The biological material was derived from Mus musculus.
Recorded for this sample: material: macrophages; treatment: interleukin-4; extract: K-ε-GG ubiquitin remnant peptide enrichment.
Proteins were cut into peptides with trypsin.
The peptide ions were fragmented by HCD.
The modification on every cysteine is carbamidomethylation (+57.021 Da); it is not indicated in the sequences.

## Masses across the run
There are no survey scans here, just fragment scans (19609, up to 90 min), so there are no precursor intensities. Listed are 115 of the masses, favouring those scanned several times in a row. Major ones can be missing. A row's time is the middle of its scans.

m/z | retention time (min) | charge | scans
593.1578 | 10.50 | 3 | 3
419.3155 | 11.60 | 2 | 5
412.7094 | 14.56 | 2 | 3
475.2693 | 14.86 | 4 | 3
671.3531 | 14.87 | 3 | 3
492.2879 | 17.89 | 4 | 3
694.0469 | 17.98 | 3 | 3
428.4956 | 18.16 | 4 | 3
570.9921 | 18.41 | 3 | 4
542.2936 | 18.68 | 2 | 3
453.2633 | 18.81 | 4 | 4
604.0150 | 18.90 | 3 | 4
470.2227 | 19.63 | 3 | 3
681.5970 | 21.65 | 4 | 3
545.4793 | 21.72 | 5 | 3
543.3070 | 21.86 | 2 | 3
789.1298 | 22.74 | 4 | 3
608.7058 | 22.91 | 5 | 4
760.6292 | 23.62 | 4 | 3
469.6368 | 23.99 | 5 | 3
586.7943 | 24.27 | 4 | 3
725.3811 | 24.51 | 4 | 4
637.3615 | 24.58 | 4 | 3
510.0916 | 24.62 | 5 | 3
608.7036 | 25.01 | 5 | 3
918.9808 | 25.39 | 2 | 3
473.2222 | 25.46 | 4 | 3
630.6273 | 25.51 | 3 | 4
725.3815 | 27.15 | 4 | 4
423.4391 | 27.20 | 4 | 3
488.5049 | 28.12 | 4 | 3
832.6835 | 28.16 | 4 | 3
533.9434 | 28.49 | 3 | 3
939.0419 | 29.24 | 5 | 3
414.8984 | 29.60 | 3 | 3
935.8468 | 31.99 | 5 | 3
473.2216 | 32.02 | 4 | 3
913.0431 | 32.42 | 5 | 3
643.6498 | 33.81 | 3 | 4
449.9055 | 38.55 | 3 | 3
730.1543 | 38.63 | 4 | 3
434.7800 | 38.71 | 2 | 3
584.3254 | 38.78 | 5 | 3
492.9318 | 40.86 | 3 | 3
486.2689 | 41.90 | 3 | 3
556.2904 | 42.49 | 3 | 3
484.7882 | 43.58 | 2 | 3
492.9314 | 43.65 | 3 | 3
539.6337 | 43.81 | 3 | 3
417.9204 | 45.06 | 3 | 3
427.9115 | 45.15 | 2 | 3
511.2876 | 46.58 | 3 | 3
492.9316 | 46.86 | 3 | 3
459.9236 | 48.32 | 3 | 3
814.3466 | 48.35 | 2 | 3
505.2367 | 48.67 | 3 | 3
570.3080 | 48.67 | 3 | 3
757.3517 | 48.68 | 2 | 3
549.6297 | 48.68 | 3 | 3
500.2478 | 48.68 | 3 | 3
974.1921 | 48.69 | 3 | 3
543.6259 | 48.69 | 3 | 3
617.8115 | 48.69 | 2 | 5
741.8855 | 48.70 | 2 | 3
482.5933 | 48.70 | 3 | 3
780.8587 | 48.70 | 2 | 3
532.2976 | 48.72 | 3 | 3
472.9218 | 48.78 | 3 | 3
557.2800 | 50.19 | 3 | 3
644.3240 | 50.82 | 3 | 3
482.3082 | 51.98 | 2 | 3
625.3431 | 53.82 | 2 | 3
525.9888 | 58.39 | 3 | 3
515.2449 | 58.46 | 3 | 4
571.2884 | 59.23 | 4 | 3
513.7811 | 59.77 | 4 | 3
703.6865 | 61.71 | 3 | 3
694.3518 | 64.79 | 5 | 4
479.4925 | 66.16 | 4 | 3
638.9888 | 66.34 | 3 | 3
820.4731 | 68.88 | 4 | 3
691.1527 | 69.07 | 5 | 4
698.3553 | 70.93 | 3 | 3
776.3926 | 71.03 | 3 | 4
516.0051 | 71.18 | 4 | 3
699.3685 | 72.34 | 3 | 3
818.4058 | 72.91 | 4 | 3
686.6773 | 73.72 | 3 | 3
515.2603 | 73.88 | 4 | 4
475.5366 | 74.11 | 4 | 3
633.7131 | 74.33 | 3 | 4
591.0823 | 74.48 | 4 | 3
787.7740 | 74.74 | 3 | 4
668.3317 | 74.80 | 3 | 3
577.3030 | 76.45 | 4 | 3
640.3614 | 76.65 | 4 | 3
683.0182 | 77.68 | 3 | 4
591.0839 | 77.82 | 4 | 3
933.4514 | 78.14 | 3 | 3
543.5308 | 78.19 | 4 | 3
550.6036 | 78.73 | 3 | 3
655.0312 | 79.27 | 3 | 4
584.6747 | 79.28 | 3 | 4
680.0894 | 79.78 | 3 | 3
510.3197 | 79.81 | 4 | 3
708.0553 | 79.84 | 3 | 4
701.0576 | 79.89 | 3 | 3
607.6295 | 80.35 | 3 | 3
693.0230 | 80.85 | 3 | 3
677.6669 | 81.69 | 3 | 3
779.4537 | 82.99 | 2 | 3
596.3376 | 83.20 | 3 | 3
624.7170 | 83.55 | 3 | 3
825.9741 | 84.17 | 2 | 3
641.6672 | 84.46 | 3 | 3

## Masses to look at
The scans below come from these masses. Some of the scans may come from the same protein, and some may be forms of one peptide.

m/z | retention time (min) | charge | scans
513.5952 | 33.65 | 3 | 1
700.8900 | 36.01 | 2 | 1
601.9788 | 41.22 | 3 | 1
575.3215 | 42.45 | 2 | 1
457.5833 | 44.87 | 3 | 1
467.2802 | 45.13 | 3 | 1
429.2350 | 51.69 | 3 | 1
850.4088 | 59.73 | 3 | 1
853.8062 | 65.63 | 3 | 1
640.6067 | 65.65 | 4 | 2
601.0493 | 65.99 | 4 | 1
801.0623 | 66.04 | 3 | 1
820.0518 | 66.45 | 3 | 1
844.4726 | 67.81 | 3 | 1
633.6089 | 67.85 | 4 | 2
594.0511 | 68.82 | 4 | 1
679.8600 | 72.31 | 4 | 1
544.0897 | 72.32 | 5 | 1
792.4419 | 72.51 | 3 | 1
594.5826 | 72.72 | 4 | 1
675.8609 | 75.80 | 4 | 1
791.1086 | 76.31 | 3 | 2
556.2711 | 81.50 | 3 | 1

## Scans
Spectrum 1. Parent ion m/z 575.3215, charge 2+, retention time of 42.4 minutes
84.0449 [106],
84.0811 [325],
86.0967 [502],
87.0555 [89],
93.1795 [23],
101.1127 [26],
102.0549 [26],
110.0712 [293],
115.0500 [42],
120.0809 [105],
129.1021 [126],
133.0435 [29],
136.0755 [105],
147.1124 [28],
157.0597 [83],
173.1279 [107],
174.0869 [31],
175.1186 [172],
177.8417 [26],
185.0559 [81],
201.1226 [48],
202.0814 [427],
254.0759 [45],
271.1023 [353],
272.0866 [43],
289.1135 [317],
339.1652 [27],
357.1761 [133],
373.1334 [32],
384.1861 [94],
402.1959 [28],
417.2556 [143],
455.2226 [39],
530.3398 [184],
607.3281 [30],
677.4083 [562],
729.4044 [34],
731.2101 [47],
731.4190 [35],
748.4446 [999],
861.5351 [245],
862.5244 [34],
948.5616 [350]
Annotation: y_1 at 175.1186; y_2 at 417.2556; y_3 at 530.3398; y_4 at 677.4083; y_5 at 748.4446; y_6 at 861.5351; y_7 at 948.5616; b_2 at 202.0814; b_3 at 289.1135; b_4 at 402.1959; y_5-NH3 at 731.4190; b_2-NH3 at 185.0559; b_3-H2O at 271.1023; b_3-NH3 at 272.0866; b_4-H2O at 384.1861; b_5-H2O at 455.2226; a_2 at 174.0869; internal SL-CO at 173.1279; internal SL at 201.1226; L/I immonium at 86.0967; N immonium at 87.0555; F immonium at 120.0809
ID: SNSLAFIK(gg)R, very strong, 99%
Protein: Cytoplasmic dynein 1 heavy chain 1 (Dync1h1, Q9JHU4)

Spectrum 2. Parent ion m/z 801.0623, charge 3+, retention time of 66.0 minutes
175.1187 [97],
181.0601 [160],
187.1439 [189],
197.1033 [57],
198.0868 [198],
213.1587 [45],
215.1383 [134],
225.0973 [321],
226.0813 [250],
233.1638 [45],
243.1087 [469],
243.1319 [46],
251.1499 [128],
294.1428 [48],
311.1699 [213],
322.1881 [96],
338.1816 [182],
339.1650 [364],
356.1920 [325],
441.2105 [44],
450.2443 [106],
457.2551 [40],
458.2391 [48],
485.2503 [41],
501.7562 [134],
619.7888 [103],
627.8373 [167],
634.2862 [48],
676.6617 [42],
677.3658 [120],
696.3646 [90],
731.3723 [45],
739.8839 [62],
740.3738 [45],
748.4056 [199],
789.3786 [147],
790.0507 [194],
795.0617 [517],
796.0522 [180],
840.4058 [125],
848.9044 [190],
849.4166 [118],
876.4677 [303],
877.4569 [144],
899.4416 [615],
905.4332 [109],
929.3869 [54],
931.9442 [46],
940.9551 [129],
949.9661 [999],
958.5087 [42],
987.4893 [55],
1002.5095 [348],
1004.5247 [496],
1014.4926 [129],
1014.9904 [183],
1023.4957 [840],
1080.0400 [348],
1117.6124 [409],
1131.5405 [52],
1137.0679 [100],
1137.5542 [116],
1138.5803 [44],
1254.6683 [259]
Annotation: y_1 at 175.1187; y_2 at 322.1881; y_3 at 450.2443; y_5 at 677.3658; y_6 at 748.4056; y_7 at 876.4677; y_8 at 1004.5247; y_9 at 1117.6124; y_10 at 1254.6683; y_10++ at 627.8373; y_11++ at 696.3646; y_12++ at 739.8839; y_14++ at 899.4416; y_15++ at 949.9661; y_16++ at 1023.4957; y_17++ at 1080.0400; y_18++ at 1137.0679; b_2 at 243.1087; b_3 at 356.1920; y_8-NH3 at 987.4893; y_13-NH3++ at 840.4058; y_15-H2O++ at 940.9551; y_16-H2O++ at 1014.4926; y_16-NH3++ at 1014.9904; b_2-H2O at 225.0973; b_2-NH3 at 226.0813; b_3-H2O at 338.1816; b_3-NH3 at 339.1650; b_4-H2O at 485.2503; precursor-H2O+++ at 795.0617; internal HL at 251.1499
ID: QNLFTTW(diox)SHHLQQANIQFR, strong, 90%
Protein: Cytoplasmic dynein 1 heavy chain 1 (Dync1h1, Q9JHU4)

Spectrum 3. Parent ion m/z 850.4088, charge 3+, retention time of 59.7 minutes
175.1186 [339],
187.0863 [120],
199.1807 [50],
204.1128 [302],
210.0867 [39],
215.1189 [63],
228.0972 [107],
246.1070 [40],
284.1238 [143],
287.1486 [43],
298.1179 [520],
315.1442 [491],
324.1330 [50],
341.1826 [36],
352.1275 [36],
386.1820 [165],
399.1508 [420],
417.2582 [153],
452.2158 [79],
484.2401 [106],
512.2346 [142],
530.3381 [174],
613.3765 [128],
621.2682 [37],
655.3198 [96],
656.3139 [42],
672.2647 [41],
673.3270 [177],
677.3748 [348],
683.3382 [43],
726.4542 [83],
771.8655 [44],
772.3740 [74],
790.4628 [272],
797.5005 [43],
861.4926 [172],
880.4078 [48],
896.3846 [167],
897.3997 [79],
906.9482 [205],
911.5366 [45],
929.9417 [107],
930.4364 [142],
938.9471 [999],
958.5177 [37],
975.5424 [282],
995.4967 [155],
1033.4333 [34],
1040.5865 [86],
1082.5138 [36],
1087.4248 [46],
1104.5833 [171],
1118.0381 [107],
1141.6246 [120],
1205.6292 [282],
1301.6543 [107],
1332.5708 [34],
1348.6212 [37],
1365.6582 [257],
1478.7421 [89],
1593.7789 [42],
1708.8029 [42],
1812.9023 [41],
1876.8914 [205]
Annotation: y_1 at 175.1186; y_2 at 417.2582; y_3 at 530.3381; y_4 at 677.3748; y_5 at 790.4628; y_6 at 861.4926; y_7 at 975.5424; y_8 at 1104.5833; y_9 at 1205.6292; y_10 at 1365.6582; y_10++ at 683.3382; y_11 at 1478.7421; y_12 at 1593.7789; y_13 at 1708.8029; y_15 at 1876.8914; y_15++ at 938.9471; y_16++ at 995.4967; y_18++ at 1082.5138; y_19++ at 1118.0381; b_2 at 315.1442; b_3 at 386.1820; b_6 at 673.3270; y_4-CH4SO at 613.3765; y_6-CH4SO at 797.5005; y_7-CH4SO at 911.5366; y_7-NH3 at 958.5177; y_8-CH4SO at 1040.5865; y_9-CH4SO at 1141.6246; y_10-CH4SO at 1301.6543; y_10-NH3 at 1348.6212; y_15-CH4SO++ at 906.9482; y_15-H2O++ at 929.9417; y_15-NH3++ at 930.4364; b_2-NH3 at 298.1179; b_6-H2O at 655.3198; b_6-NH3 at 656.3139; a_2 at 287.1486; internal ASS-H2O at 228.0972; internal ASS at 246.1070; internal PAD at 284.1238; internal PADD at 399.1508; internal PADDL at 512.2346; internal PADDLC at 672.2647
ID: WQASSLPADDLCTENAIM(ox)LK(gg)R, very strong, 99%
Protein: Cytoplasmic dynein 1 heavy chain 1 (Dync1h1, Q9JHU4)

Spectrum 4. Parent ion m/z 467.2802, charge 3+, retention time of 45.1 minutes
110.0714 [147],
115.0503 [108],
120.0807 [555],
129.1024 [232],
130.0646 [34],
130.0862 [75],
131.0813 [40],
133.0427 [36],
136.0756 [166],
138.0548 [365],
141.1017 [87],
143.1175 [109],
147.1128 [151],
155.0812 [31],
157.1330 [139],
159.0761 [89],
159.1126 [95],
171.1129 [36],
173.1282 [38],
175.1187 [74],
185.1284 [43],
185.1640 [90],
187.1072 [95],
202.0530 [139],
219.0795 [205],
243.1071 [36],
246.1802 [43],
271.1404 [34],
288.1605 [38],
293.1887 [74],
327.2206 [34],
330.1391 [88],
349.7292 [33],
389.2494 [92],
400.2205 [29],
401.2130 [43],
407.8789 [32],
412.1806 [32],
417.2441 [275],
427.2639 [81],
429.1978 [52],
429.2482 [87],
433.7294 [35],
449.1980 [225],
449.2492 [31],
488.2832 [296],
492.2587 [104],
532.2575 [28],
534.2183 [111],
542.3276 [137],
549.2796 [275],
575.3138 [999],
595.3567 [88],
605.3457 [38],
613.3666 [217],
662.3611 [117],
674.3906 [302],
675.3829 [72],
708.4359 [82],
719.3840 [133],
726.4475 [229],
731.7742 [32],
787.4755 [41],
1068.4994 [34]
Annotation: y_1 at 147.1128; y_2 at 246.1802; y_4 at 417.2441; y_5 at 488.2832; y_6 at 575.3138; y_6++ at 288.1605; y_7 at 674.3906; y_8 at 787.4755; b_2 at 185.1284; b_3 at 427.2639; b_5 at 613.3666; b_6 at 726.4475; y_1-H2O at 129.1024; y_1-NH3 at 130.0862; y_4-NH3 at 400.2205; b_5-H2O at 595.3567; b_6-H2O at 708.4359; a_2 at 157.1330; internal AGN at 243.1071; internal GNV at 271.1404; internal SAGN at 330.1391; internal K(gg)SV at 429.2482; internal LK(gg)SV at 542.3276
ID: ALK(gg)SVLVSAGNVK, very strong, 99%
Protein: Cytoplasmic dynein 1 heavy chain 1 (Dync1h1, Q9JHU4)

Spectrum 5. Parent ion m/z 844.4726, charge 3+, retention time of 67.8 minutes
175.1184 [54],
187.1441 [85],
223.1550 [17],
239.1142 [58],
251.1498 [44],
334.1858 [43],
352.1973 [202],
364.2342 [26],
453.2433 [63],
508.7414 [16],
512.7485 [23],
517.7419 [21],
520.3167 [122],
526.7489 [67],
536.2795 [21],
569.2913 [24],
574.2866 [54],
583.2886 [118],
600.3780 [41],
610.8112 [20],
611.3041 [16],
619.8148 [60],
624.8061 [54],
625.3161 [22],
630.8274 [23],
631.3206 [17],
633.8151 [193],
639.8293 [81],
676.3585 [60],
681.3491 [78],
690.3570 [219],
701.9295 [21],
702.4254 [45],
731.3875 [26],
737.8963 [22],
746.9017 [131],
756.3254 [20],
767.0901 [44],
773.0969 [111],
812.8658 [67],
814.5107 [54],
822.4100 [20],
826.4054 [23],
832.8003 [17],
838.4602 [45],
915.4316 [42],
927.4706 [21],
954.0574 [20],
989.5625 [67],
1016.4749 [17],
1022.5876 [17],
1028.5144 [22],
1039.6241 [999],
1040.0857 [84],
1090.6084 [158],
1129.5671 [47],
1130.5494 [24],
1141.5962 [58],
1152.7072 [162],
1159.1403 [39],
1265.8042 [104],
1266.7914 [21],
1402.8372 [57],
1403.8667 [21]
Annotation: y_1 at 175.1184; y_5 at 600.3780; y_7 at 814.5107; y_9 at 1039.6241; y_9++ at 520.3167; y_10 at 1152.7072; y_11 at 1265.8042; y_12 at 1402.8372; y_12++ at 701.9295; y_16++ at 954.0574; y_17++ at 989.5625; y_18++ at 1040.0857; y_19++ at 1090.6084; y_20++ at 1159.1403; y_20+++ at 773.0969; b_3 at 352.1973; b_4 at 453.2433; b_8 at 826.4054; b_9 at 1016.4749; b_9++ at 508.7414; b_10 at 1129.5671; b_11++ at 633.8151; b_12++ at 690.3570; b_13++ at 746.9017; y_9-NH3 at 1022.5876; b_3-H2O at 334.1858; b_5-H2O at 536.2795; b_11-H2O++ at 624.8061; b_12-H2O++ at 681.3491; b_13-H2O++ at 737.8963; a_2 at 187.1441; precursor-H2O+++ at 838.4602; internal LH-CO at 223.1550; internal HT at 239.1142; internal LH at 251.1498; internal LHL at 364.2342
ID: TLHTTASNW(kyn)LHLIPQTLSPLKR, strong, 90%
Protein: Cytoplasmic dynein 1 heavy chain 1 (Dync1h1, Q9JHU4)

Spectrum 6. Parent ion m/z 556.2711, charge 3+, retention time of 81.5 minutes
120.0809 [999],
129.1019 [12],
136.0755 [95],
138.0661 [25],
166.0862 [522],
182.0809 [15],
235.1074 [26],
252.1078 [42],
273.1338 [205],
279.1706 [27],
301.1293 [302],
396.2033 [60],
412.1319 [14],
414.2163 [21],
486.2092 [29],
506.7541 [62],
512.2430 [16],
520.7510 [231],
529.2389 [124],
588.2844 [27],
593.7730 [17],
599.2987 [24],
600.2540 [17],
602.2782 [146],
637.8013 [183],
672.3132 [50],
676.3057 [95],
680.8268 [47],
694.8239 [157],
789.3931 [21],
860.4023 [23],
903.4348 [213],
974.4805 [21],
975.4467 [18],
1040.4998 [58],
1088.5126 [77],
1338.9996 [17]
Annotation: y_1 at 166.0862; y_2 at 279.1706; b_2 at 301.1293; b_3 at 414.2163; b_4 at 529.2389; b_5 at 676.3057; b_6 at 789.3931; b_7 at 903.4348; b_8 at 1040.4998; b_8++ at 520.7510; b_9++ at 602.2782; b_10++ at 637.8013; b_11++ at 694.8239; y_8-NH3 at 974.4805; b_3-H2O at 396.2033; b_8-NH3++ at 512.2430; b_9-NH3++ at 593.7730; a_2 at 273.1338; internal YA at 235.1074; internal NH at 252.1078; internal NHYA at 486.2092; F immonium at 120.0809; Y immonium at 136.0755
ID: HYLDFINHYANLF, very strong, 99%
Protein: Cytoplasmic dynein 1 heavy chain 1 (Dync1h1, Q9JHU4)

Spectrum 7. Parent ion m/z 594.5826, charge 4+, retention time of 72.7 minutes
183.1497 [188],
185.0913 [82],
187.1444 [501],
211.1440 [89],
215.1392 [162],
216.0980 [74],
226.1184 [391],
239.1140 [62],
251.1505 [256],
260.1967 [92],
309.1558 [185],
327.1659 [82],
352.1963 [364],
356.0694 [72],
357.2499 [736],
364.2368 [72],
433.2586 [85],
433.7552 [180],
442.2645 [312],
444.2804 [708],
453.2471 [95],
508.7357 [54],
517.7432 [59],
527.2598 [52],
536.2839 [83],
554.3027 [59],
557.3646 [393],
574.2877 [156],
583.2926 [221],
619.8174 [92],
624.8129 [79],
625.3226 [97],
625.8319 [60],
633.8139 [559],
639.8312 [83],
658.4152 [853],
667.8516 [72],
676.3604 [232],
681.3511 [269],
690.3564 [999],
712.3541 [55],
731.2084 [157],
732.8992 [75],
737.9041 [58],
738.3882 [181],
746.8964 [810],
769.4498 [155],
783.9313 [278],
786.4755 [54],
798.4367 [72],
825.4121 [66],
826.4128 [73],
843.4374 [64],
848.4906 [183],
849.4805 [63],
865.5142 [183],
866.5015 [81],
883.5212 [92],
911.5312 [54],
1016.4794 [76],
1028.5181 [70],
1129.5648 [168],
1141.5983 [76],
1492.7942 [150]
Compared with scan 5, the neutral mass is about 156.09 Da lighter. Shared peaks include that scan's b_4, b_8, b_9, b_9++, b_10, b_11++, b_12++ and b_13++. Shifted by that mass, divided by the ion's charge: scan 5's y_5 to 444.2804 (y_4 here), y_7 to 658.4152 (y_6 here), y_9 to 883.5212 (y_8 here), y_9++ to 442.2645 (y_8++ here), y_17++ to 911.5312 (y_16++ here).
Annotation: y_2 at 260.1967; y_3 at 357.2499; y_4 at 444.2804; y_5 at 557.3646; y_6 at 658.4152; y_7 at 786.4755; y_8 at 883.5212; y_8++ at 442.2645; y_16++ at 911.5312; b_2 at 215.1392; b_3 at 352.1963; b_4 at 453.2471; b_5 at 554.3027; b_6 at 625.3226; b_7 at 712.3541; b_8 at 826.4128; b_9 at 1016.4794; b_9++ at 508.7357; b_10 at 1129.5648; b_11++ at 633.8139; b_12++ at 690.3564; b_13 at 1492.7942; b_13++ at 746.8964; y_7-NH3 at 769.4498; y_8-H2O at 865.5142; y_8-NH3 at 866.5015; y_8-H2O++ at 433.2586; y_8-NH3++ at 433.7552; b_5-H2O at 536.2839; b_11-H2O++ at 624.8129; b_12-H2O++ at 681.3511; b_13-H2O++ at 737.9041; b_13-NH3++ at 738.3882; a_2 at 187.1444; internal IP-CO at 183.1497; internal SP at 185.0913; internal IP at 211.1440; internal PQ at 226.1184; internal HT at 239.1140; internal LH at 251.1505; internal PQT-H2O at 309.1558; internal PQT at 327.1659; internal LHL at 364.2368
ID: TLHTTASNW(kyn)LHLIPQTLSPLK, strong, 90%
Protein: Cytoplasmic dynein 1 heavy chain 1 (Dync1h1, Q9JHU4)

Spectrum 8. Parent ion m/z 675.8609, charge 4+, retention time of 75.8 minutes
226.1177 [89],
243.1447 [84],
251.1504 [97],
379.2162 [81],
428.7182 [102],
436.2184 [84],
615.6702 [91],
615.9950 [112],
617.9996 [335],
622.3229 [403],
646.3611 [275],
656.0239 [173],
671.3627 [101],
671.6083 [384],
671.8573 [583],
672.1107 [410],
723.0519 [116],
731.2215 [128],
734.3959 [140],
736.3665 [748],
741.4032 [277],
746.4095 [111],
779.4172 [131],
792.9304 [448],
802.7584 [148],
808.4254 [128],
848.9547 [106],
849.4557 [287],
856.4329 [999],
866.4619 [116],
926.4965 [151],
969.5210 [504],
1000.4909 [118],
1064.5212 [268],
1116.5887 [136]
Annotation: y_4 at 436.2184; y_6 at 622.3229; y_7 at 736.3665; y_8 at 849.4557; y_12++ at 671.8573; y_14++ at 792.9304; y_15++ at 866.4619; y_16+++ at 615.6702; b_6 at 741.4032; b_7 at 856.4329; b_7++ at 428.7182; b_8 at 969.5210; b_9 at 1116.5887; b_15++ at 926.4965; b_15+++ at 617.9996; b_21+++ at 808.4254; b_14-H2O++ at 848.9547; precursor-H2O++++ at 671.3627; precursor-NH3++++ at 671.6083; internal NK at 243.1447; internal HI at 251.1504
ID: LIRGWDDLFNKVKEHINSVSAMK, strong, 90%
Protein: Cytoplasmic dynein 1 heavy chain 1 (Dync1h1, Q9JHU4)

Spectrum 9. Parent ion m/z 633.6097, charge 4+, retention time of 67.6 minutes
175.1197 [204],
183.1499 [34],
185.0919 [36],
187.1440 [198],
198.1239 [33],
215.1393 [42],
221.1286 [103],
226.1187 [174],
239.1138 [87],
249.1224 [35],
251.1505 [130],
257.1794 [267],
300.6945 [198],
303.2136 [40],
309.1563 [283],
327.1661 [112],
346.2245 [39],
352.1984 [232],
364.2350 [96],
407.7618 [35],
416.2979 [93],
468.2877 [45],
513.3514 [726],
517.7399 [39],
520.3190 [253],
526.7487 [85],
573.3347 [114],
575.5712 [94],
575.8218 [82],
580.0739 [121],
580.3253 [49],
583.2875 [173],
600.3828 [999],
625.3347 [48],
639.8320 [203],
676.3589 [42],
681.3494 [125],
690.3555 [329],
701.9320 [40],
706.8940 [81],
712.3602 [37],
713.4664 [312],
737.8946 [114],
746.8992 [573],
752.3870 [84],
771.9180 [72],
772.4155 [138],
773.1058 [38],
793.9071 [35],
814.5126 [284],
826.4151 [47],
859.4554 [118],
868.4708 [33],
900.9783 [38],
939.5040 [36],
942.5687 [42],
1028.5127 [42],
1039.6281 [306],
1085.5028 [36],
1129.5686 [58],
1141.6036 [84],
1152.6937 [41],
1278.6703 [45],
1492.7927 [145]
The same neutral mass as scan 5, in a different charge state and at about the same time. Recurring here: scan 5's b_13++, y_1, y_5, y_7, y_9, y_9++, y_12++ and y_20+++.
Annotation: y_1 at 175.1197; y_2 at 303.2136; y_3 at 416.2979; y_4 at 513.3514; y_4++ at 257.1794; y_5 at 600.3828; y_5++ at 300.6945; y_6 at 713.4664; y_7 at 814.5126; y_7++ at 407.7618; y_8 at 942.5687; y_9 at 1039.6281; y_9++ at 520.3190; y_12++ at 701.9320; y_12+++ at 468.2877; y_20+++ at 773.1058; y_20++++ at 580.0739; b_2 at 215.1393; b_3 at 352.1984; b_6 at 625.3347; b_7 at 712.3602; b_8 at 826.4151; b_10 at 1129.5686; b_12++ at 690.3555; b_13 at 1492.7927; b_13++ at 746.8992; b_15++ at 859.4554; b_12-H2O++ at 681.3494; b_13-H2O++ at 737.8946; b_16-H2O++ at 900.9783; a_2 at 187.1440; internal SP at 185.0919; internal PQ-CO at 198.1239; internal PQ at 226.1187; internal HT at 239.1138; internal LH at 251.1505; internal PQT-H2O at 309.1563; internal PQT at 327.1661; internal LHL at 364.2350; y_20++++ iso1 at 580.3253
ID: TLHTTASNW(kyn)LHLIPQTLSPLKR, strong, 85%
Protein: Cytoplasmic dynein 1 heavy chain 1 (Dync1h1, Q9JHU4)

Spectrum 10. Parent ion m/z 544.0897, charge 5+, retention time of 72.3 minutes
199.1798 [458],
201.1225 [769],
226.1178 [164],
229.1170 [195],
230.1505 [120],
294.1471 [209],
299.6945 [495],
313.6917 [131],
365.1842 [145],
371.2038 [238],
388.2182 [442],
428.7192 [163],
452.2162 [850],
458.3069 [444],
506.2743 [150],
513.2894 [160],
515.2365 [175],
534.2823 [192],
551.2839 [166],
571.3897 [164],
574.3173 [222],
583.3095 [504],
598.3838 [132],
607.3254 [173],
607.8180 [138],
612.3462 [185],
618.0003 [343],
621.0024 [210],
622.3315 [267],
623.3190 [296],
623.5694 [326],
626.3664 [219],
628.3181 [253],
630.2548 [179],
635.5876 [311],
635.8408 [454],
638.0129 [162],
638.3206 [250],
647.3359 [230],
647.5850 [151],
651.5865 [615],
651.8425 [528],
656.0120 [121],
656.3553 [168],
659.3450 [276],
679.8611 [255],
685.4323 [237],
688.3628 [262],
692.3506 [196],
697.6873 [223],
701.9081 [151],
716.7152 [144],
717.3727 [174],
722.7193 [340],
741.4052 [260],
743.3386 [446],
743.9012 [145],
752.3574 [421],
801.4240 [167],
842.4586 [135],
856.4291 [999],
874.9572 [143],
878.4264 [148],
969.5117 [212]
Against scan 8, the neutral mass is about 16.00 Da heavier. The peaks in common include that scan's b_6, b_7, b_7++, b_8 and b_15+++. Moved by the same mass, divided by the ion's charge: scan 8's y_4 to 452.2162, y_6 to 638.3206, y_7 to 752.3574, y_16+++ to 621.0024.
Annotation: y_2 at 294.1471; y_3 at 365.1842; y_4 at 452.2162; y_5 at 551.2839; y_6 at 638.3206; y_7 at 752.3574; y_13++ at 743.9012; y_14+++ at 534.2823; y_15+++ at 583.3095; y_16+++ at 621.0024; y_17+++ at 659.3450; y_18+++ at 697.6873; b_5++ at 313.6917; b_6 at 741.4052; b_6++ at 371.2038; b_7 at 856.4291; b_7++ at 428.7192; b_8 at 969.5117; b_11++ at 679.8611; b_15+++ at 618.0003; b_18+++ at 722.7193; y_2-CH4SO at 230.1505; y_4-CH4SO at 388.2182; y_6-CH4SO at 574.3173; y_7-CH4SO at 688.3628; a_2 at 199.1798; internal DL-CO at 201.1225; internal DL at 229.1170; internal IRGW at 513.2894; internal RGWD at 515.2365
ID: LIRGWDDLFNKVKEHINSVSAM(ox)K, very strong, 99%
Protein: Cytoplasmic dynein 1 heavy chain 1 (Dync1h1, Q9JHU4)

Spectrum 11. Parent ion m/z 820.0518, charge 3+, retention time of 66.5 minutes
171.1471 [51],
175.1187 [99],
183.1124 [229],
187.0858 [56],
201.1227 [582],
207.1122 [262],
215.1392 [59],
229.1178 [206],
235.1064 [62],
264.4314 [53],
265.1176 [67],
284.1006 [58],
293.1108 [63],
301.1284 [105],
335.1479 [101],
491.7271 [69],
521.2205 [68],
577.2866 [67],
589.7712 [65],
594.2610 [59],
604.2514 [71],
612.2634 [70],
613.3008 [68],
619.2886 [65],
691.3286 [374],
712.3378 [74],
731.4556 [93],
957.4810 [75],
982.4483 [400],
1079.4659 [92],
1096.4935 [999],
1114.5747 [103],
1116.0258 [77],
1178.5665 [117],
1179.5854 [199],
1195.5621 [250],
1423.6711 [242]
Annotation: y_1 at 175.1187; y_2 at 335.1479; y_3 at 577.2866; y_4 at 691.3286; y_6 at 982.4483; y_6++ at 491.7271; y_7 at 1096.4935; y_8 at 1195.5621; y_10 at 1423.6711; y_10++ at 712.3378; b_2 at 229.1178; y_7-NH3 at 1079.4659; y_8-NH3++ at 589.7712; a_2 at 201.1227; internal TY at 265.1176; internal YE at 293.1108; internal WN at 301.1284; internal YELD at 521.2205
ID: EVWNTYELDLVNYQNK(gg)CR, very strong, 99%
Protein: Cytoplasmic dynein 1 heavy chain 1 (Dync1h1, Q9JHU4)

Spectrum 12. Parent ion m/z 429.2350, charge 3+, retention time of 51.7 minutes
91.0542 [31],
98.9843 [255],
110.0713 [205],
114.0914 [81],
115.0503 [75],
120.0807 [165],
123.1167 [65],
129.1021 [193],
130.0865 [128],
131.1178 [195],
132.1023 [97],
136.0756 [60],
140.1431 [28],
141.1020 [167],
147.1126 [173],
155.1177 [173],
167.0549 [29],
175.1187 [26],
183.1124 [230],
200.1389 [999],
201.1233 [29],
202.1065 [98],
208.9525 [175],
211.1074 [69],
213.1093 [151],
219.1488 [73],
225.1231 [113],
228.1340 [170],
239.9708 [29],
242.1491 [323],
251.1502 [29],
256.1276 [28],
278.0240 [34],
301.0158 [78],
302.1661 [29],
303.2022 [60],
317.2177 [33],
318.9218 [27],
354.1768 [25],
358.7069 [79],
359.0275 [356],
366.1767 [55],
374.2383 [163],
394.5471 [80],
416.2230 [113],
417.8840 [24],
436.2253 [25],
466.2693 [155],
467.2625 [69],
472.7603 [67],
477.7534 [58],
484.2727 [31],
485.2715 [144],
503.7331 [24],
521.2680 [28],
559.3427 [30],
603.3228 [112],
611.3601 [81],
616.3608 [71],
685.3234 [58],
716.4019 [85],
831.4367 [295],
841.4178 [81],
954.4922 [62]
Annotation: y_1 at 147.1126; y_3 at 303.2022; y_4 at 466.2693; y_5 at 603.3228; y_5++ at 302.1661; y_6 at 716.4019; y_6++ at 358.7069; y_7 at 831.4367; y_7++ at 416.2230; y_8++ at 472.7603; b_2 at 228.1340; y_1-H2O at 129.1021; y_1-NH3 at 130.0865; y_4-NH3++ at 225.1231; y_9-NH3++ at 521.2680; b_2-NH3 at 211.1074; a_2 at 200.1389; internal IH at 251.1502; internal DIH at 366.1767; H immonium at 110.0713; Y immonium at 136.0756
ID: NINIDIHYGVK, very strong, 99%
Protein: Cytoplasmic dynein 1 heavy chain 1 (Dync1h1, Q9JHU4)

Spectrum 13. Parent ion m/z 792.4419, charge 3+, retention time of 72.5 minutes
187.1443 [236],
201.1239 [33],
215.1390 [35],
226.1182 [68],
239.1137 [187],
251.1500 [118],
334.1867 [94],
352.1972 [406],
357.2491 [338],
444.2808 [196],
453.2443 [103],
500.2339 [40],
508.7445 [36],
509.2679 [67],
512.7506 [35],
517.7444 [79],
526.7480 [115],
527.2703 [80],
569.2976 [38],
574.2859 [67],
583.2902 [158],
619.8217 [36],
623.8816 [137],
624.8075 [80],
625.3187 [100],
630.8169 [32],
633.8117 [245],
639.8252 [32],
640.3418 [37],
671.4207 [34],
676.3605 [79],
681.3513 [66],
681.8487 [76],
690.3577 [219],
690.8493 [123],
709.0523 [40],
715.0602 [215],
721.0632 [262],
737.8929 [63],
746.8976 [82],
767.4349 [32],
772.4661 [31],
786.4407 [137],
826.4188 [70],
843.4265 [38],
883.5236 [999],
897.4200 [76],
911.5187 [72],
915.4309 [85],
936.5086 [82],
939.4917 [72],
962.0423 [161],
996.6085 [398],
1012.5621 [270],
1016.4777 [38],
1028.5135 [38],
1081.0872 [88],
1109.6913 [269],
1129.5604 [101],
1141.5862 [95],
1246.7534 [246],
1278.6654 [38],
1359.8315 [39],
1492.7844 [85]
The same neutral mass as scan 7, in a different charge state and at about the same time. Recurring here: scan 7's b_11++, b_12++, b_13, b_13++, y_3, y_4, y_8 and y_16++.
Annotation: y_3 at 357.2491; y_4 at 444.2808; y_8 at 883.5236; y_9 at 996.6085; y_10 at 1109.6913; y_11 at 1246.7534; y_11++ at 623.8816; y_12 at 1359.8315; y_16++ at 911.5187; y_17++ at 962.0423; y_18++ at 1012.5621; y_19++ at 1081.0872; y_19+++ at 721.0632; b_2 at 215.1390; b_3 at 352.1972; b_4 at 453.2443; b_9 at 1016.4777; b_9++ at 508.7445; b_10 at 1129.5604; b_11++ at 633.8117; b_12++ at 690.3577; b_13 at 1492.7844; b_13++ at 746.8976; y_12-H2O++ at 671.4207; b_3-H2O at 334.1867; b_9-NH3++ at 500.2339; b_11-H2O++ at 624.8075; b_12-H2O++ at 681.3513; b_12-NH3++ at 681.8487; b_13-H2O++ at 737.8929; a_2 at 187.1443; precursor-H2O+++ at 786.4407; internal LS at 201.1239; internal PQ at 226.1182; internal HT at 239.1137; internal LH at 251.1500
ID: TLHTTASNW(kyn)LHLIPQTLSPLK, strong, 90%
Protein: Cytoplasmic dynein 1 heavy chain 1 (Dync1h1, Q9JHU4)

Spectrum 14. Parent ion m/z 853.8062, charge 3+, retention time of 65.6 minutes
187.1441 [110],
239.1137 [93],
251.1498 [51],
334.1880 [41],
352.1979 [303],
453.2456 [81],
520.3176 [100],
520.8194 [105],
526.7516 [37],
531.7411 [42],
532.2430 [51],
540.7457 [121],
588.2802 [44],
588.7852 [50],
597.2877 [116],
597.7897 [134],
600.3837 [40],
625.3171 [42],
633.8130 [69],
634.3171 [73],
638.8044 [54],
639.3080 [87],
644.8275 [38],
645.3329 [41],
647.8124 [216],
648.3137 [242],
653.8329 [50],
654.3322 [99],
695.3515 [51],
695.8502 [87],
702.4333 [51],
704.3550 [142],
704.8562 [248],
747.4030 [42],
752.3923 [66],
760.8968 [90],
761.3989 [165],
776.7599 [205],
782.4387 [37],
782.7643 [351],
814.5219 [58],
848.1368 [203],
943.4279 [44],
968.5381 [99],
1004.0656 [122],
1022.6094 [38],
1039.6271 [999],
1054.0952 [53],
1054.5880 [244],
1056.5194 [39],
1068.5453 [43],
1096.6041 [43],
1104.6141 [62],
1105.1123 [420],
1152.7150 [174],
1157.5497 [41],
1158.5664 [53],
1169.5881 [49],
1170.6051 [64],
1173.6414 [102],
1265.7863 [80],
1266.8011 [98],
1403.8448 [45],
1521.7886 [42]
Annotation: y_5 at 600.3837; y_7 at 814.5219; y_9 at 1039.6271; y_9++ at 520.3176; y_10 at 1152.7150; y_11 at 1265.7863; y_18++ at 1054.0952; y_19++ at 1104.6141; b_3 at 352.1979; b_4 at 453.2456; b_10 at 1157.5497; b_11++ at 647.8124; b_12++ at 704.3550; b_13++ at 760.8968; y_9-NH3 at 1022.6094; b_3-H2O at 334.1880; b_11-H2O++ at 638.8044; b_12-H2O++ at 695.3515; a_2 at 187.1441; precursor-NH3+++ at 848.1368; internal HT at 239.1137; internal LH at 251.1498; y_9++ iso1 at 520.8194; b_11++ iso1 at 648.3137
ID: TLHTTASNW(diox)LHLIPQTLSPLKR, very weak, 30%
Protein: Cytoplasmic dynein 1 heavy chain 1 (Dync1h1, Q9JHU4), if the peptide is right

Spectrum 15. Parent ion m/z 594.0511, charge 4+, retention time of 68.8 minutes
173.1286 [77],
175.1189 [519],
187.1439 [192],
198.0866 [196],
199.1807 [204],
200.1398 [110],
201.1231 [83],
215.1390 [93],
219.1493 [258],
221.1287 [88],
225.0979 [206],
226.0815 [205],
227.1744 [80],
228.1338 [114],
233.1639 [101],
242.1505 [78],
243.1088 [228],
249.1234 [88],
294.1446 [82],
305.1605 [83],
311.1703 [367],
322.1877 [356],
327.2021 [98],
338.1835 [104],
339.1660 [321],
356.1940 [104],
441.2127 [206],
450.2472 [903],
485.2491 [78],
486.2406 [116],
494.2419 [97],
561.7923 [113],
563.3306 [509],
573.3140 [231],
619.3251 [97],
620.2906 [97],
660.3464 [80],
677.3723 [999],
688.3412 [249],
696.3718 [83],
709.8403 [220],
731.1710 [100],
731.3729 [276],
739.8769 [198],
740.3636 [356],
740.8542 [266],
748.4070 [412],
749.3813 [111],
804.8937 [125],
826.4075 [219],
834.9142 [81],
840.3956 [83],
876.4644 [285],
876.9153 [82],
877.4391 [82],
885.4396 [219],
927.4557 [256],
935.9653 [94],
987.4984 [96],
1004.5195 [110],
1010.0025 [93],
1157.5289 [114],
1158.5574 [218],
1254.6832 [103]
Relative to scan 2, the neutral mass is about 27.99 Da lighter. The peaks in common include scan 2's y_3, y_5, y_6, y_7, y_8, y_10, y_11++ and y_12++. Moved by the same mass, divided by the ion's charge: that scan's y_14++ to 885.4396, y_15++ to 935.9653.
Annotation: y_1 at 175.1189; y_2 at 322.1877; y_3 at 450.2472; y_4 at 563.3306; y_5 at 677.3723; y_6 at 748.4070; y_7 at 876.4644; y_8 at 1004.5195; y_10 at 1254.6832; y_11++ at 696.3718; y_12++ at 739.8769; y_13++ at 834.9142; y_14++ at 885.4396; y_15++ at 935.9653; b_2 at 243.1088; b_3 at 356.1940; y_2-NH3 at 305.1605; y_5-NH3 at 660.3464; y_6-NH3 at 731.3729; y_8-NH3 at 987.4984; y_10-NH3++ at 619.3251; y_13-NH3++ at 826.4075; y_14-NH3++ at 876.9153; y_15-NH3++ at 927.4557; b_2-H2O at 225.0979; b_2-NH3 at 226.0815; b_3-H2O at 338.1835; b_3-NH3 at 339.1660; b_4-H2O at 485.2491; b_4-NH3 at 486.2406; b_6-NH3 at 688.3412; b_10-NH3++ at 620.2906; b_12-H2O++ at 740.3636; b_12-NH3++ at 740.8542; b_13-NH3++ at 804.8937; b_14-NH3++ at 840.3956; internal NL-CO at 200.1398; internal FT-CO at 221.1287; internal NL at 228.1338; internal LQ at 242.1505; internal FT at 249.1234
ID: QNLFTTW(kyn)SHHLQQANIQFR, strong, 90%
Protein: Cytoplasmic dynein 1 heavy chain 1 (Dync1h1, Q9JHU4)

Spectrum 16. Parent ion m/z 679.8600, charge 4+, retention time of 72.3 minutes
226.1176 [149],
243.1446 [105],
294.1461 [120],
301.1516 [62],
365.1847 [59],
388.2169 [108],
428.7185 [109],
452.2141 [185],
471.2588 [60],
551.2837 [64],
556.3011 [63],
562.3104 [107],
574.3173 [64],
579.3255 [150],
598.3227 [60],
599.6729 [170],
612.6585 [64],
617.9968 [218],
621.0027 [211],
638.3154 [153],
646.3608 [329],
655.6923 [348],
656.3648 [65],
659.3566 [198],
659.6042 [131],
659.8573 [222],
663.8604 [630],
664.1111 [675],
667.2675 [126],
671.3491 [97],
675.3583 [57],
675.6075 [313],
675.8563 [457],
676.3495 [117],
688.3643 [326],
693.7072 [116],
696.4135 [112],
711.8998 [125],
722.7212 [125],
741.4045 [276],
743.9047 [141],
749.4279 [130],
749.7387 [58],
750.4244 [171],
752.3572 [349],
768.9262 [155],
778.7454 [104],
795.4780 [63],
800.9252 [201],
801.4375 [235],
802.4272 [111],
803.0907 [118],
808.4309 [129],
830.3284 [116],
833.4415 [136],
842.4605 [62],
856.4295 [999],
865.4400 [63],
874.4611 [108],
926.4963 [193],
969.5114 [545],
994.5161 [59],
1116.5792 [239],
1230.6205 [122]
Same neutral mass as scan 10, in a different charge state and at about the same time. The peaks in common include scan 10's y_2, y_3, y_4, y_5, y_6, y_7, y_13++ and y_16+++.
Annotation: y_2 at 294.1461; y_3 at 365.1847; y_4 at 452.2141; y_5 at 551.2837; y_6 at 638.3154; y_7 at 752.3572; y_8 at 865.4400; y_13++ at 743.9047; y_14++ at 800.9252; y_15++ at 874.4611; y_16+++ at 621.0027; b_6 at 741.4045; b_7 at 856.4295; b_7++ at 428.7185; b_8 at 969.5114; b_9 at 1116.5792; b_10 at 1230.6205; b_15++ at 926.4963; b_15+++ at 617.9968; b_16+++ at 655.6923; b_17+++ at 693.7072; b_18+++ at 722.7212; b_21+++ at 808.4309; y_4-CH4SO at 388.2169; y_6-CH4SO at 574.3173; y_7-CH4SO at 688.3643; y_13-CH4SO++ at 711.8998; y_14-CH4SO++ at 768.9262; y_15-CH4SO++ at 842.4605; b_11-NH3++ at 671.3491; precursor-CH4SO++++ at 663.8604; precursor-H2O++++ at 675.3583; precursor-NH3++++ at 675.6075; internal NK at 243.1446; internal NSV at 301.1516; precursor-CH4SO++++ iso1 at 664.1111; precursor-NH3++++ iso1 at 675.8563
ID: LIRGWDDLFNKVKEHINSVSAM(ox)K, very strong, 99%
Protein: Cytoplasmic dynein 1 heavy chain 1 (Dync1h1, Q9JHU4)

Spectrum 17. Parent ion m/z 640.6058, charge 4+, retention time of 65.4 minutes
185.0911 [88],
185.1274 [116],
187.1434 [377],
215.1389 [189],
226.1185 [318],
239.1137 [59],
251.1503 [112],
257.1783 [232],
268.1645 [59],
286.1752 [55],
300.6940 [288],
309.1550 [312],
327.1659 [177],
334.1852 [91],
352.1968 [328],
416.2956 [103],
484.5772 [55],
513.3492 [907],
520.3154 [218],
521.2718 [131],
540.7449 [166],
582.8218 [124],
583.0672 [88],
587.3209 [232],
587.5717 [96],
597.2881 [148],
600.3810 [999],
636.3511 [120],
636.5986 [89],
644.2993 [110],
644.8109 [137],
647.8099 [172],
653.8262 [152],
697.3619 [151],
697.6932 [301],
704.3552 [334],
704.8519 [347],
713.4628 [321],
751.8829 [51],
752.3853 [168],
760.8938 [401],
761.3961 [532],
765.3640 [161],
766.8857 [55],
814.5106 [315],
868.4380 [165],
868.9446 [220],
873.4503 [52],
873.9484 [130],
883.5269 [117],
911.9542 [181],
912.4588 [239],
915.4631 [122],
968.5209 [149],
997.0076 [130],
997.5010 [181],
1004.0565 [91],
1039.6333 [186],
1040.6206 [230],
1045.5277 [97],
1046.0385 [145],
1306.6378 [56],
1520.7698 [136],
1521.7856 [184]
Annotation: y_3 at 416.2956; y_4 at 513.3492; y_4++ at 257.1783; y_5 at 600.3810; y_5++ at 300.6940; y_6 at 713.4628; y_7 at 814.5106; y_9++ at 520.3154; b_2 at 215.1389; b_3 at 352.1968; b_11++ at 647.8099; b_12++ at 704.3552; b_13 at 1520.7698; b_13++ at 760.8938; b_15++ at 873.4503; b_3-H2O at 334.1852; b_13-H2O++ at 751.8829; b_13-NH3++ at 752.3853; b_16-NH3++ at 915.4631; a_2 at 187.1434; precursor-NH3++++ at 636.3511; internal SP at 185.0911; internal PQ at 226.1185; internal HT at 239.1137; internal LH at 251.1503; internal PQT-H2O at 309.1550; internal PQT at 327.1659; precursor-NH3++++ iso1 at 636.5986; b_12++ iso1 at 704.8519; b_13++ iso1 at 761.3961; b_13 iso1 at 1521.7856
ID: TLHTTASNW(diox)LHLIPQTLSPLKR, very weak, 35%
Protein: Cytoplasmic dynein 1 heavy chain 1 (Dync1h1, Q9JHU4), if the peptide is right

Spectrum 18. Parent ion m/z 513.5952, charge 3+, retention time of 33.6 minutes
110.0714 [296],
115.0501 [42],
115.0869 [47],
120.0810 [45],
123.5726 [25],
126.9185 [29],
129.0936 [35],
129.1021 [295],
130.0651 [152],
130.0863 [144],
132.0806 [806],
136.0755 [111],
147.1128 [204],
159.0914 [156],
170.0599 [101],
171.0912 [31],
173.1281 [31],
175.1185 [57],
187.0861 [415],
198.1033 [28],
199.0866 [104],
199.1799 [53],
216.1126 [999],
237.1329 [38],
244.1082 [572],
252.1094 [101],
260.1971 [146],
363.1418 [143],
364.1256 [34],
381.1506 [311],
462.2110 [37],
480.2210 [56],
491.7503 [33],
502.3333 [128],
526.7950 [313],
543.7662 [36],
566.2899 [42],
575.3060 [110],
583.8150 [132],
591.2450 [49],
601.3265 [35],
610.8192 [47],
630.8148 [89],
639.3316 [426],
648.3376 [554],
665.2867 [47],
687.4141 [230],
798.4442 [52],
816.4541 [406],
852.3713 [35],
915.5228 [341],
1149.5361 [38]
Annotation: y_1 at 147.1128; y_2 at 260.1971; y_3 at 502.3333; y_5 at 687.4141; y_6 at 816.4541; y_7 at 915.5228; y_8++ at 526.7950; y_9++ at 583.8150; y_10++ at 648.3376; b_2 at 244.1082; y_1-H2O at 129.1021; y_1-NH3 at 130.0863; y_6-H2O at 798.4442; y_9-NH3++ at 575.3060; y_10-H2O++ at 639.3316; a_2 at 216.1126; internal HV at 237.1329; internal NH at 252.1094; internal ENH-H2O at 363.1418; internal ENH at 381.1506; internal ENHV at 480.2210; H immonium at 110.0714; W immonium at 159.0914
ID: GWENHVEGQK(gg)LK, very strong, 99%
Protein: Cytoplasmic dynein 1 heavy chain 1 (Dync1h1, Q9JHU4)

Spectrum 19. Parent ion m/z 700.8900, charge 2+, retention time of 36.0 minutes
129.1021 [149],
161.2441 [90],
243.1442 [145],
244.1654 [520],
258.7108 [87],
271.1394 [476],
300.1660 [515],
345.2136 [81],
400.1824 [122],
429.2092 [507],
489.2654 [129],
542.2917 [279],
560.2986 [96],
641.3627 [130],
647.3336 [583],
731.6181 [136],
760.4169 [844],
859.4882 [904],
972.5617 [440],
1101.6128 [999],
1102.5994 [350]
Annotation: y_2 at 244.1654; y_3 at 345.2136; y_5 at 489.2654; y_6 at 560.2986; y_7 at 647.3336; y_8 at 760.4169; y_9 at 859.4882; y_10 at 972.5617; y_11 at 1101.6128; b_2 at 300.1660; b_3 at 429.2092; b_4 at 542.2917; b_5 at 641.3627; y_1-H2O at 129.1021
ID: GK(gg)EIVLSAGSTPK, very strong, 99%
Protein: Cytoplasmic dynein 1 heavy chain 1 (Dync1h1, Q9JHU4)

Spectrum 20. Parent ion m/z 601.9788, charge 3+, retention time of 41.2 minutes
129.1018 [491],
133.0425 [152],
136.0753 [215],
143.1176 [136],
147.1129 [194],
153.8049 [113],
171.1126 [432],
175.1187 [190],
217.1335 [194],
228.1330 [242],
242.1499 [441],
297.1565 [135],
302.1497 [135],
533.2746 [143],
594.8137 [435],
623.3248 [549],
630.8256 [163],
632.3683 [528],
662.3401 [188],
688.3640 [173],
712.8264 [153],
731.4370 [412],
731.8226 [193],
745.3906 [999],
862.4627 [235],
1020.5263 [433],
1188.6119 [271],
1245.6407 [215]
Annotation: y_1 at 147.1129; y_7 at 862.4627; y_9 at 1020.5263; y_11 at 1188.6119; y_11++ at 594.8137; y_12 at 1245.6407; y_12++ at 623.3248; y_14++ at 745.3906; b_2 at 171.1126; b_3 at 228.1330; y_1-H2O at 129.1018; b_4-H2O at 297.1565; a_2 at 143.1176; internal PFG at 302.1497
ID: LGGSPFGPAGTGK(gg)TESVK, strong, 90%
Protein: Cytoplasmic dynein 1 heavy chain 1 (Dync1h1, Q9JHU4)

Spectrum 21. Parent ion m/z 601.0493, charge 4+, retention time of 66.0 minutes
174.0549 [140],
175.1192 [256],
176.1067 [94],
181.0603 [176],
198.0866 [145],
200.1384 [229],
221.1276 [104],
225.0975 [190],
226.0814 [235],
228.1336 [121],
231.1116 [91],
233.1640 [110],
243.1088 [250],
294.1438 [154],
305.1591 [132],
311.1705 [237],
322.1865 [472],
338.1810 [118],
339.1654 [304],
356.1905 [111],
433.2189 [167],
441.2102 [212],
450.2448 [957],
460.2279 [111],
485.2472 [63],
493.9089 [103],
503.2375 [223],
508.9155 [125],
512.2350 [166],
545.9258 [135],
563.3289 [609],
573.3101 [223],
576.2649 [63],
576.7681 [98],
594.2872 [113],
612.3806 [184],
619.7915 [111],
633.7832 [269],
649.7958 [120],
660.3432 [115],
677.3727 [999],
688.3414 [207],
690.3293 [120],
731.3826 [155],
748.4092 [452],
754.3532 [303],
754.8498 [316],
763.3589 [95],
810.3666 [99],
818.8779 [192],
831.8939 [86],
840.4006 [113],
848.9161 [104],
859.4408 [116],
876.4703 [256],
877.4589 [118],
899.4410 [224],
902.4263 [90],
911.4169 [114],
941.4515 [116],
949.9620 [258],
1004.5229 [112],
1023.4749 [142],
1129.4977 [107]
The same neutral mass as scan 2, at another charge and at about the same time. The peaks in common include that scan's y_2, y_3, y_5, y_6, y_7, y_8, y_14++ and y_15++.
Annotation: y_1 at 175.1192; y_2 at 322.1865; y_3 at 450.2448; y_4 at 563.3289; y_5 at 677.3727; y_6 at 748.4092; y_7 at 876.4703; y_8 at 1004.5229; y_13++ at 848.9161; y_14++ at 899.4410; y_15++ at 949.9620; b_2 at 243.1088; b_3 at 356.1905; b_12++ at 763.3589; y_2-NH3 at 305.1591; y_3-NH3 at 433.2189; y_5-NH3 at 660.3432; y_6-NH3 at 731.3826; y_7-NH3 at 859.4408; y_13-NH3++ at 840.4006; y_15-NH3++ at 941.4515; b_2-H2O at 225.0975; b_2-NH3 at 226.0814; b_3-H2O at 338.1810; b_3-NH3 at 339.1654; b_4-H2O at 485.2472; b_9-H2O at 1129.4977; b_10-H2O++ at 633.7832; b_11-H2O++ at 690.3293; b_12-H2O++ at 754.3532; b_12-NH3++ at 754.8498; b_13-NH3++ at 818.8779; b_15-NH3++ at 911.4169; internal NL-CO at 200.1384; internal NL at 228.1336
ID: QNLFTTW(diox)SHHLQQANIQFR, strong, 85%
Protein: Cytoplasmic dynein 1 heavy chain 1 (Dync1h1, Q9JHU4)

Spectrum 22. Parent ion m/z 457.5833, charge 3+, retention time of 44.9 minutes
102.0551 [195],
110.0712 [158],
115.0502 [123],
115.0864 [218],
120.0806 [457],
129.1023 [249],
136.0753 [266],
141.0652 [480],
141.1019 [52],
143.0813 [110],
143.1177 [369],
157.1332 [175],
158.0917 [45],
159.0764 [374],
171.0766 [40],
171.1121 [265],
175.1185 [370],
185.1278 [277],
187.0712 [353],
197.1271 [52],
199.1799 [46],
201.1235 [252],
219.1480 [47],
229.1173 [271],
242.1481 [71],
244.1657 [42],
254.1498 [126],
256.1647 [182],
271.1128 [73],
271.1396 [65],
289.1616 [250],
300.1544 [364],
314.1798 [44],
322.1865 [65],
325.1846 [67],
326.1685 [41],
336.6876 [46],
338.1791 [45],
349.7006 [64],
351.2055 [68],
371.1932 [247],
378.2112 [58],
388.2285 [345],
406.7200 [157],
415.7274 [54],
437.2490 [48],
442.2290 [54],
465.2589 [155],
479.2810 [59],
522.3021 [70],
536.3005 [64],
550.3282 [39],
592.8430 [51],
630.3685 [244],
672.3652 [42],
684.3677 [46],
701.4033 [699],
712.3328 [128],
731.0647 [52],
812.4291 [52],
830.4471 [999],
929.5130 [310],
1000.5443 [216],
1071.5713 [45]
Annotation: y_1 at 175.1185; y_2 at 289.1616; y_3 at 388.2285; y_4 at 630.3685; y_5 at 701.4033; y_5++ at 351.2055; y_6 at 830.4471; y_6++ at 415.7274; y_7 at 929.5130; y_7++ at 465.2589; y_8 at 1000.5443; y_9++ at 536.3005; y_10++ at 592.8430; b_2 at 187.0712; b_3 at 300.1544; b_4 at 371.1932; b_5 at 442.2290; y_1-NH3 at 158.0917; y_6-H2O at 812.4291; y_6-H2O++ at 406.7200; a_2 at 159.0764; internal AA-CO at 115.0864; internal AA at 143.0813; internal AV-CO at 143.1177; internal LA-CO at 157.1332; internal AV at 171.1121; internal LA at 185.1278; internal DL-CO at 201.1235; internal DL at 229.1173; internal AAV at 242.1481; internal LAA at 256.1647; internal AK(gg) at 314.1798; E immonium at 102.0551
ID: ADLAAVEAK(gg)VNR, very strong, 99%
Protein: Cytoplasmic dynein 1 heavy chain 1 (Dync1h1, Q9JHU4)

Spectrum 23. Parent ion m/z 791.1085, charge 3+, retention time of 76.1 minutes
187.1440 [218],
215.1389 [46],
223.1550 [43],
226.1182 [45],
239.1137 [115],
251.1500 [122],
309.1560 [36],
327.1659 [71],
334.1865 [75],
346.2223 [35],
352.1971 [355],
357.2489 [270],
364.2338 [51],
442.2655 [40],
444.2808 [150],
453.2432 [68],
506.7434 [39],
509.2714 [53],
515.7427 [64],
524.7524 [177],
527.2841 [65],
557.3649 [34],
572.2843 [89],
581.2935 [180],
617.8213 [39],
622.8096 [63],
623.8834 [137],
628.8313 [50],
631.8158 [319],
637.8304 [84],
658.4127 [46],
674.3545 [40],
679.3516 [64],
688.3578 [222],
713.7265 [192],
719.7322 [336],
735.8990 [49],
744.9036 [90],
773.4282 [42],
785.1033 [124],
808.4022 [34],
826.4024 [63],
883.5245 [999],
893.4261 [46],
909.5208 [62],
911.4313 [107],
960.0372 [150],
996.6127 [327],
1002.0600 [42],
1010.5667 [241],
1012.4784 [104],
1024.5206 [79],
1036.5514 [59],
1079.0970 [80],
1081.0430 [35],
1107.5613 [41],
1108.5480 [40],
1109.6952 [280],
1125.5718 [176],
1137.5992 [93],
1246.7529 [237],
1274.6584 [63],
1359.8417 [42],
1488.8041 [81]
Compared with scan 7, this peptide measures about 4.00 Da lighter. Recurring here: scan 7's b_4, b_8, y_3, y_4, y_5, y_6, y_8 and y_8++. Moved by the same mass, divided by the ion's charge: scan 7's b_9 to 1012.4784, b_9++ to 506.7434, b_10 to 1125.5718, b_11++ to 631.8158, b_12++ to 688.3578.
Annotation: y_3 at 357.2489; y_4 at 444.2808; y_5 at 557.3649; y_6 at 658.4127; y_8 at 883.5245; y_8++ at 442.2655; y_9 at 996.6127; y_10 at 1109.6952; y_11 at 1246.7529; y_11++ at 623.8834; y_12 at 1359.8417; y_16++ at 909.5208; y_17++ at 960.0372; y_18++ at 1010.5667; y_19++ at 1079.0970; y_19+++ at 719.7322; b_2 at 215.1389; b_3 at 352.1971; b_4 at 453.2432; b_8 at 826.4024; b_9 at 1012.4784; b_9++ at 506.7434; b_10 at 1125.5718; b_11++ at 631.8158; b_12++ at 688.3578; b_13 at 1488.8041; b_13++ at 744.9036; y_18-NH3++ at 1002.0600; b_3-H2O at 334.1865; b_8-H2O at 808.4022; b_10-H2O at 1107.5613; b_10-NH3 at 1108.5480; b_11-H2O++ at 622.8096; b_12-H2O++ at 679.3516; b_13-H2O++ at 735.8990; a_2 at 187.1440; precursor-H2O+++ at 785.1033; internal LH-CO at 223.1550; internal PQ at 226.1182; internal HT at 239.1137; internal LH at 251.1500; internal PQT-H2O at 309.1560; internal PQT at 327.1659; internal LHL at 364.2338; internal PQTLS at 527.2841
ID: TLHTTASNWLHLIPQTLSPLK, very strong, 99%
Protein: Cytoplasmic dynein 1 heavy chain 1 (Dync1h1, Q9JHU4)

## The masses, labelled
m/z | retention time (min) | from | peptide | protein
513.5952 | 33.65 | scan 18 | GWENHVEGQK(gg)LK | Dync1h1
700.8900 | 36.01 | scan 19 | GK(gg)EIVLSAGSTPK | Dync1h1
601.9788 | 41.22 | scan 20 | LGGSPFGPAGTGK(gg)TESVK | Dync1h1
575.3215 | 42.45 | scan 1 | SNSLAFIK(gg)R | Dync1h1
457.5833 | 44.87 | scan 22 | ADLAAVEAK(gg)VNR | Dync1h1
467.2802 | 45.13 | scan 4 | ALK(gg)SVLVSAGNVK | Dync1h1
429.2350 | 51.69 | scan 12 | NINIDIHYGVK | Dync1h1
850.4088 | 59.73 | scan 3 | WQASSLPADDLCTENAIM(ox)LK(gg)R | Dync1h1
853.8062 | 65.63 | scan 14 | TLHTTASNW(diox)LHLIPQTLSPLKR (only a guess) | Dync1h1, if the peptide is right
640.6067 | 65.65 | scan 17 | TLHTTASNW(diox)LHLIPQTLSPLKR (only a guess) | Dync1h1, if the peptide is right
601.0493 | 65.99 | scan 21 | QNLFTTW(diox)SHHLQQANIQFR | Dync1h1
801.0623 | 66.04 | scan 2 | QNLFTTW(diox)SHHLQQANIQFR | Dync1h1
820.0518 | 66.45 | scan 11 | EVWNTYELDLVNYQNK(gg)CR | Dync1h1
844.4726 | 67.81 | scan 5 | TLHTTASNW(kyn)LHLIPQTLSPLKR | Dync1h1
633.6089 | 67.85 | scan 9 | TLHTTASNW(kyn)LHLIPQTLSPLKR | Dync1h1
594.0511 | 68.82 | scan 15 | QNLFTTW(kyn)SHHLQQANIQFR | Dync1h1
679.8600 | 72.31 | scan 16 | LIRGWDDLFNKVKEHINSVSAM(ox)K | Dync1h1
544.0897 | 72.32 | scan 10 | LIRGWDDLFNKVKEHINSVSAM(ox)K | Dync1h1
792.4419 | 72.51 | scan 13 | TLHTTASNW(kyn)LHLIPQTLSPLK | Dync1h1
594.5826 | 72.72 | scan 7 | TLHTTASNW(kyn)LHLIPQTLSPLK | Dync1h1
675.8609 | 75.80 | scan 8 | LIRGWDDLFNKVKEHINSVSAMK | Dync1h1
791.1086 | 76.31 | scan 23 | TLHTTASNWLHLIPQTLSPLK | Dync1h1
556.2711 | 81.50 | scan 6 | HYLDFINHYANLF | Dync1h1

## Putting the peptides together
- Scans 1, 2, 3, 4, 5, 6, 7, 8, 9, 10, 11, 12, 13, 15, 16, 18, 19, 20, 21, 22 and 23: 14 peptides of Cytoplasmic dynein 1 heavy chain 1 (Dync1h1, Q9JHU4). These scans cover residues 100-119, 670-681, 1466-1506, 1898-1915, 2090-2102, 3173-3185, 3461-3472, 3524-3542, 3560-3580, 3909-3921 and 4377-4398 of its 4644 residues. Scans 14 and 17 may belong here too.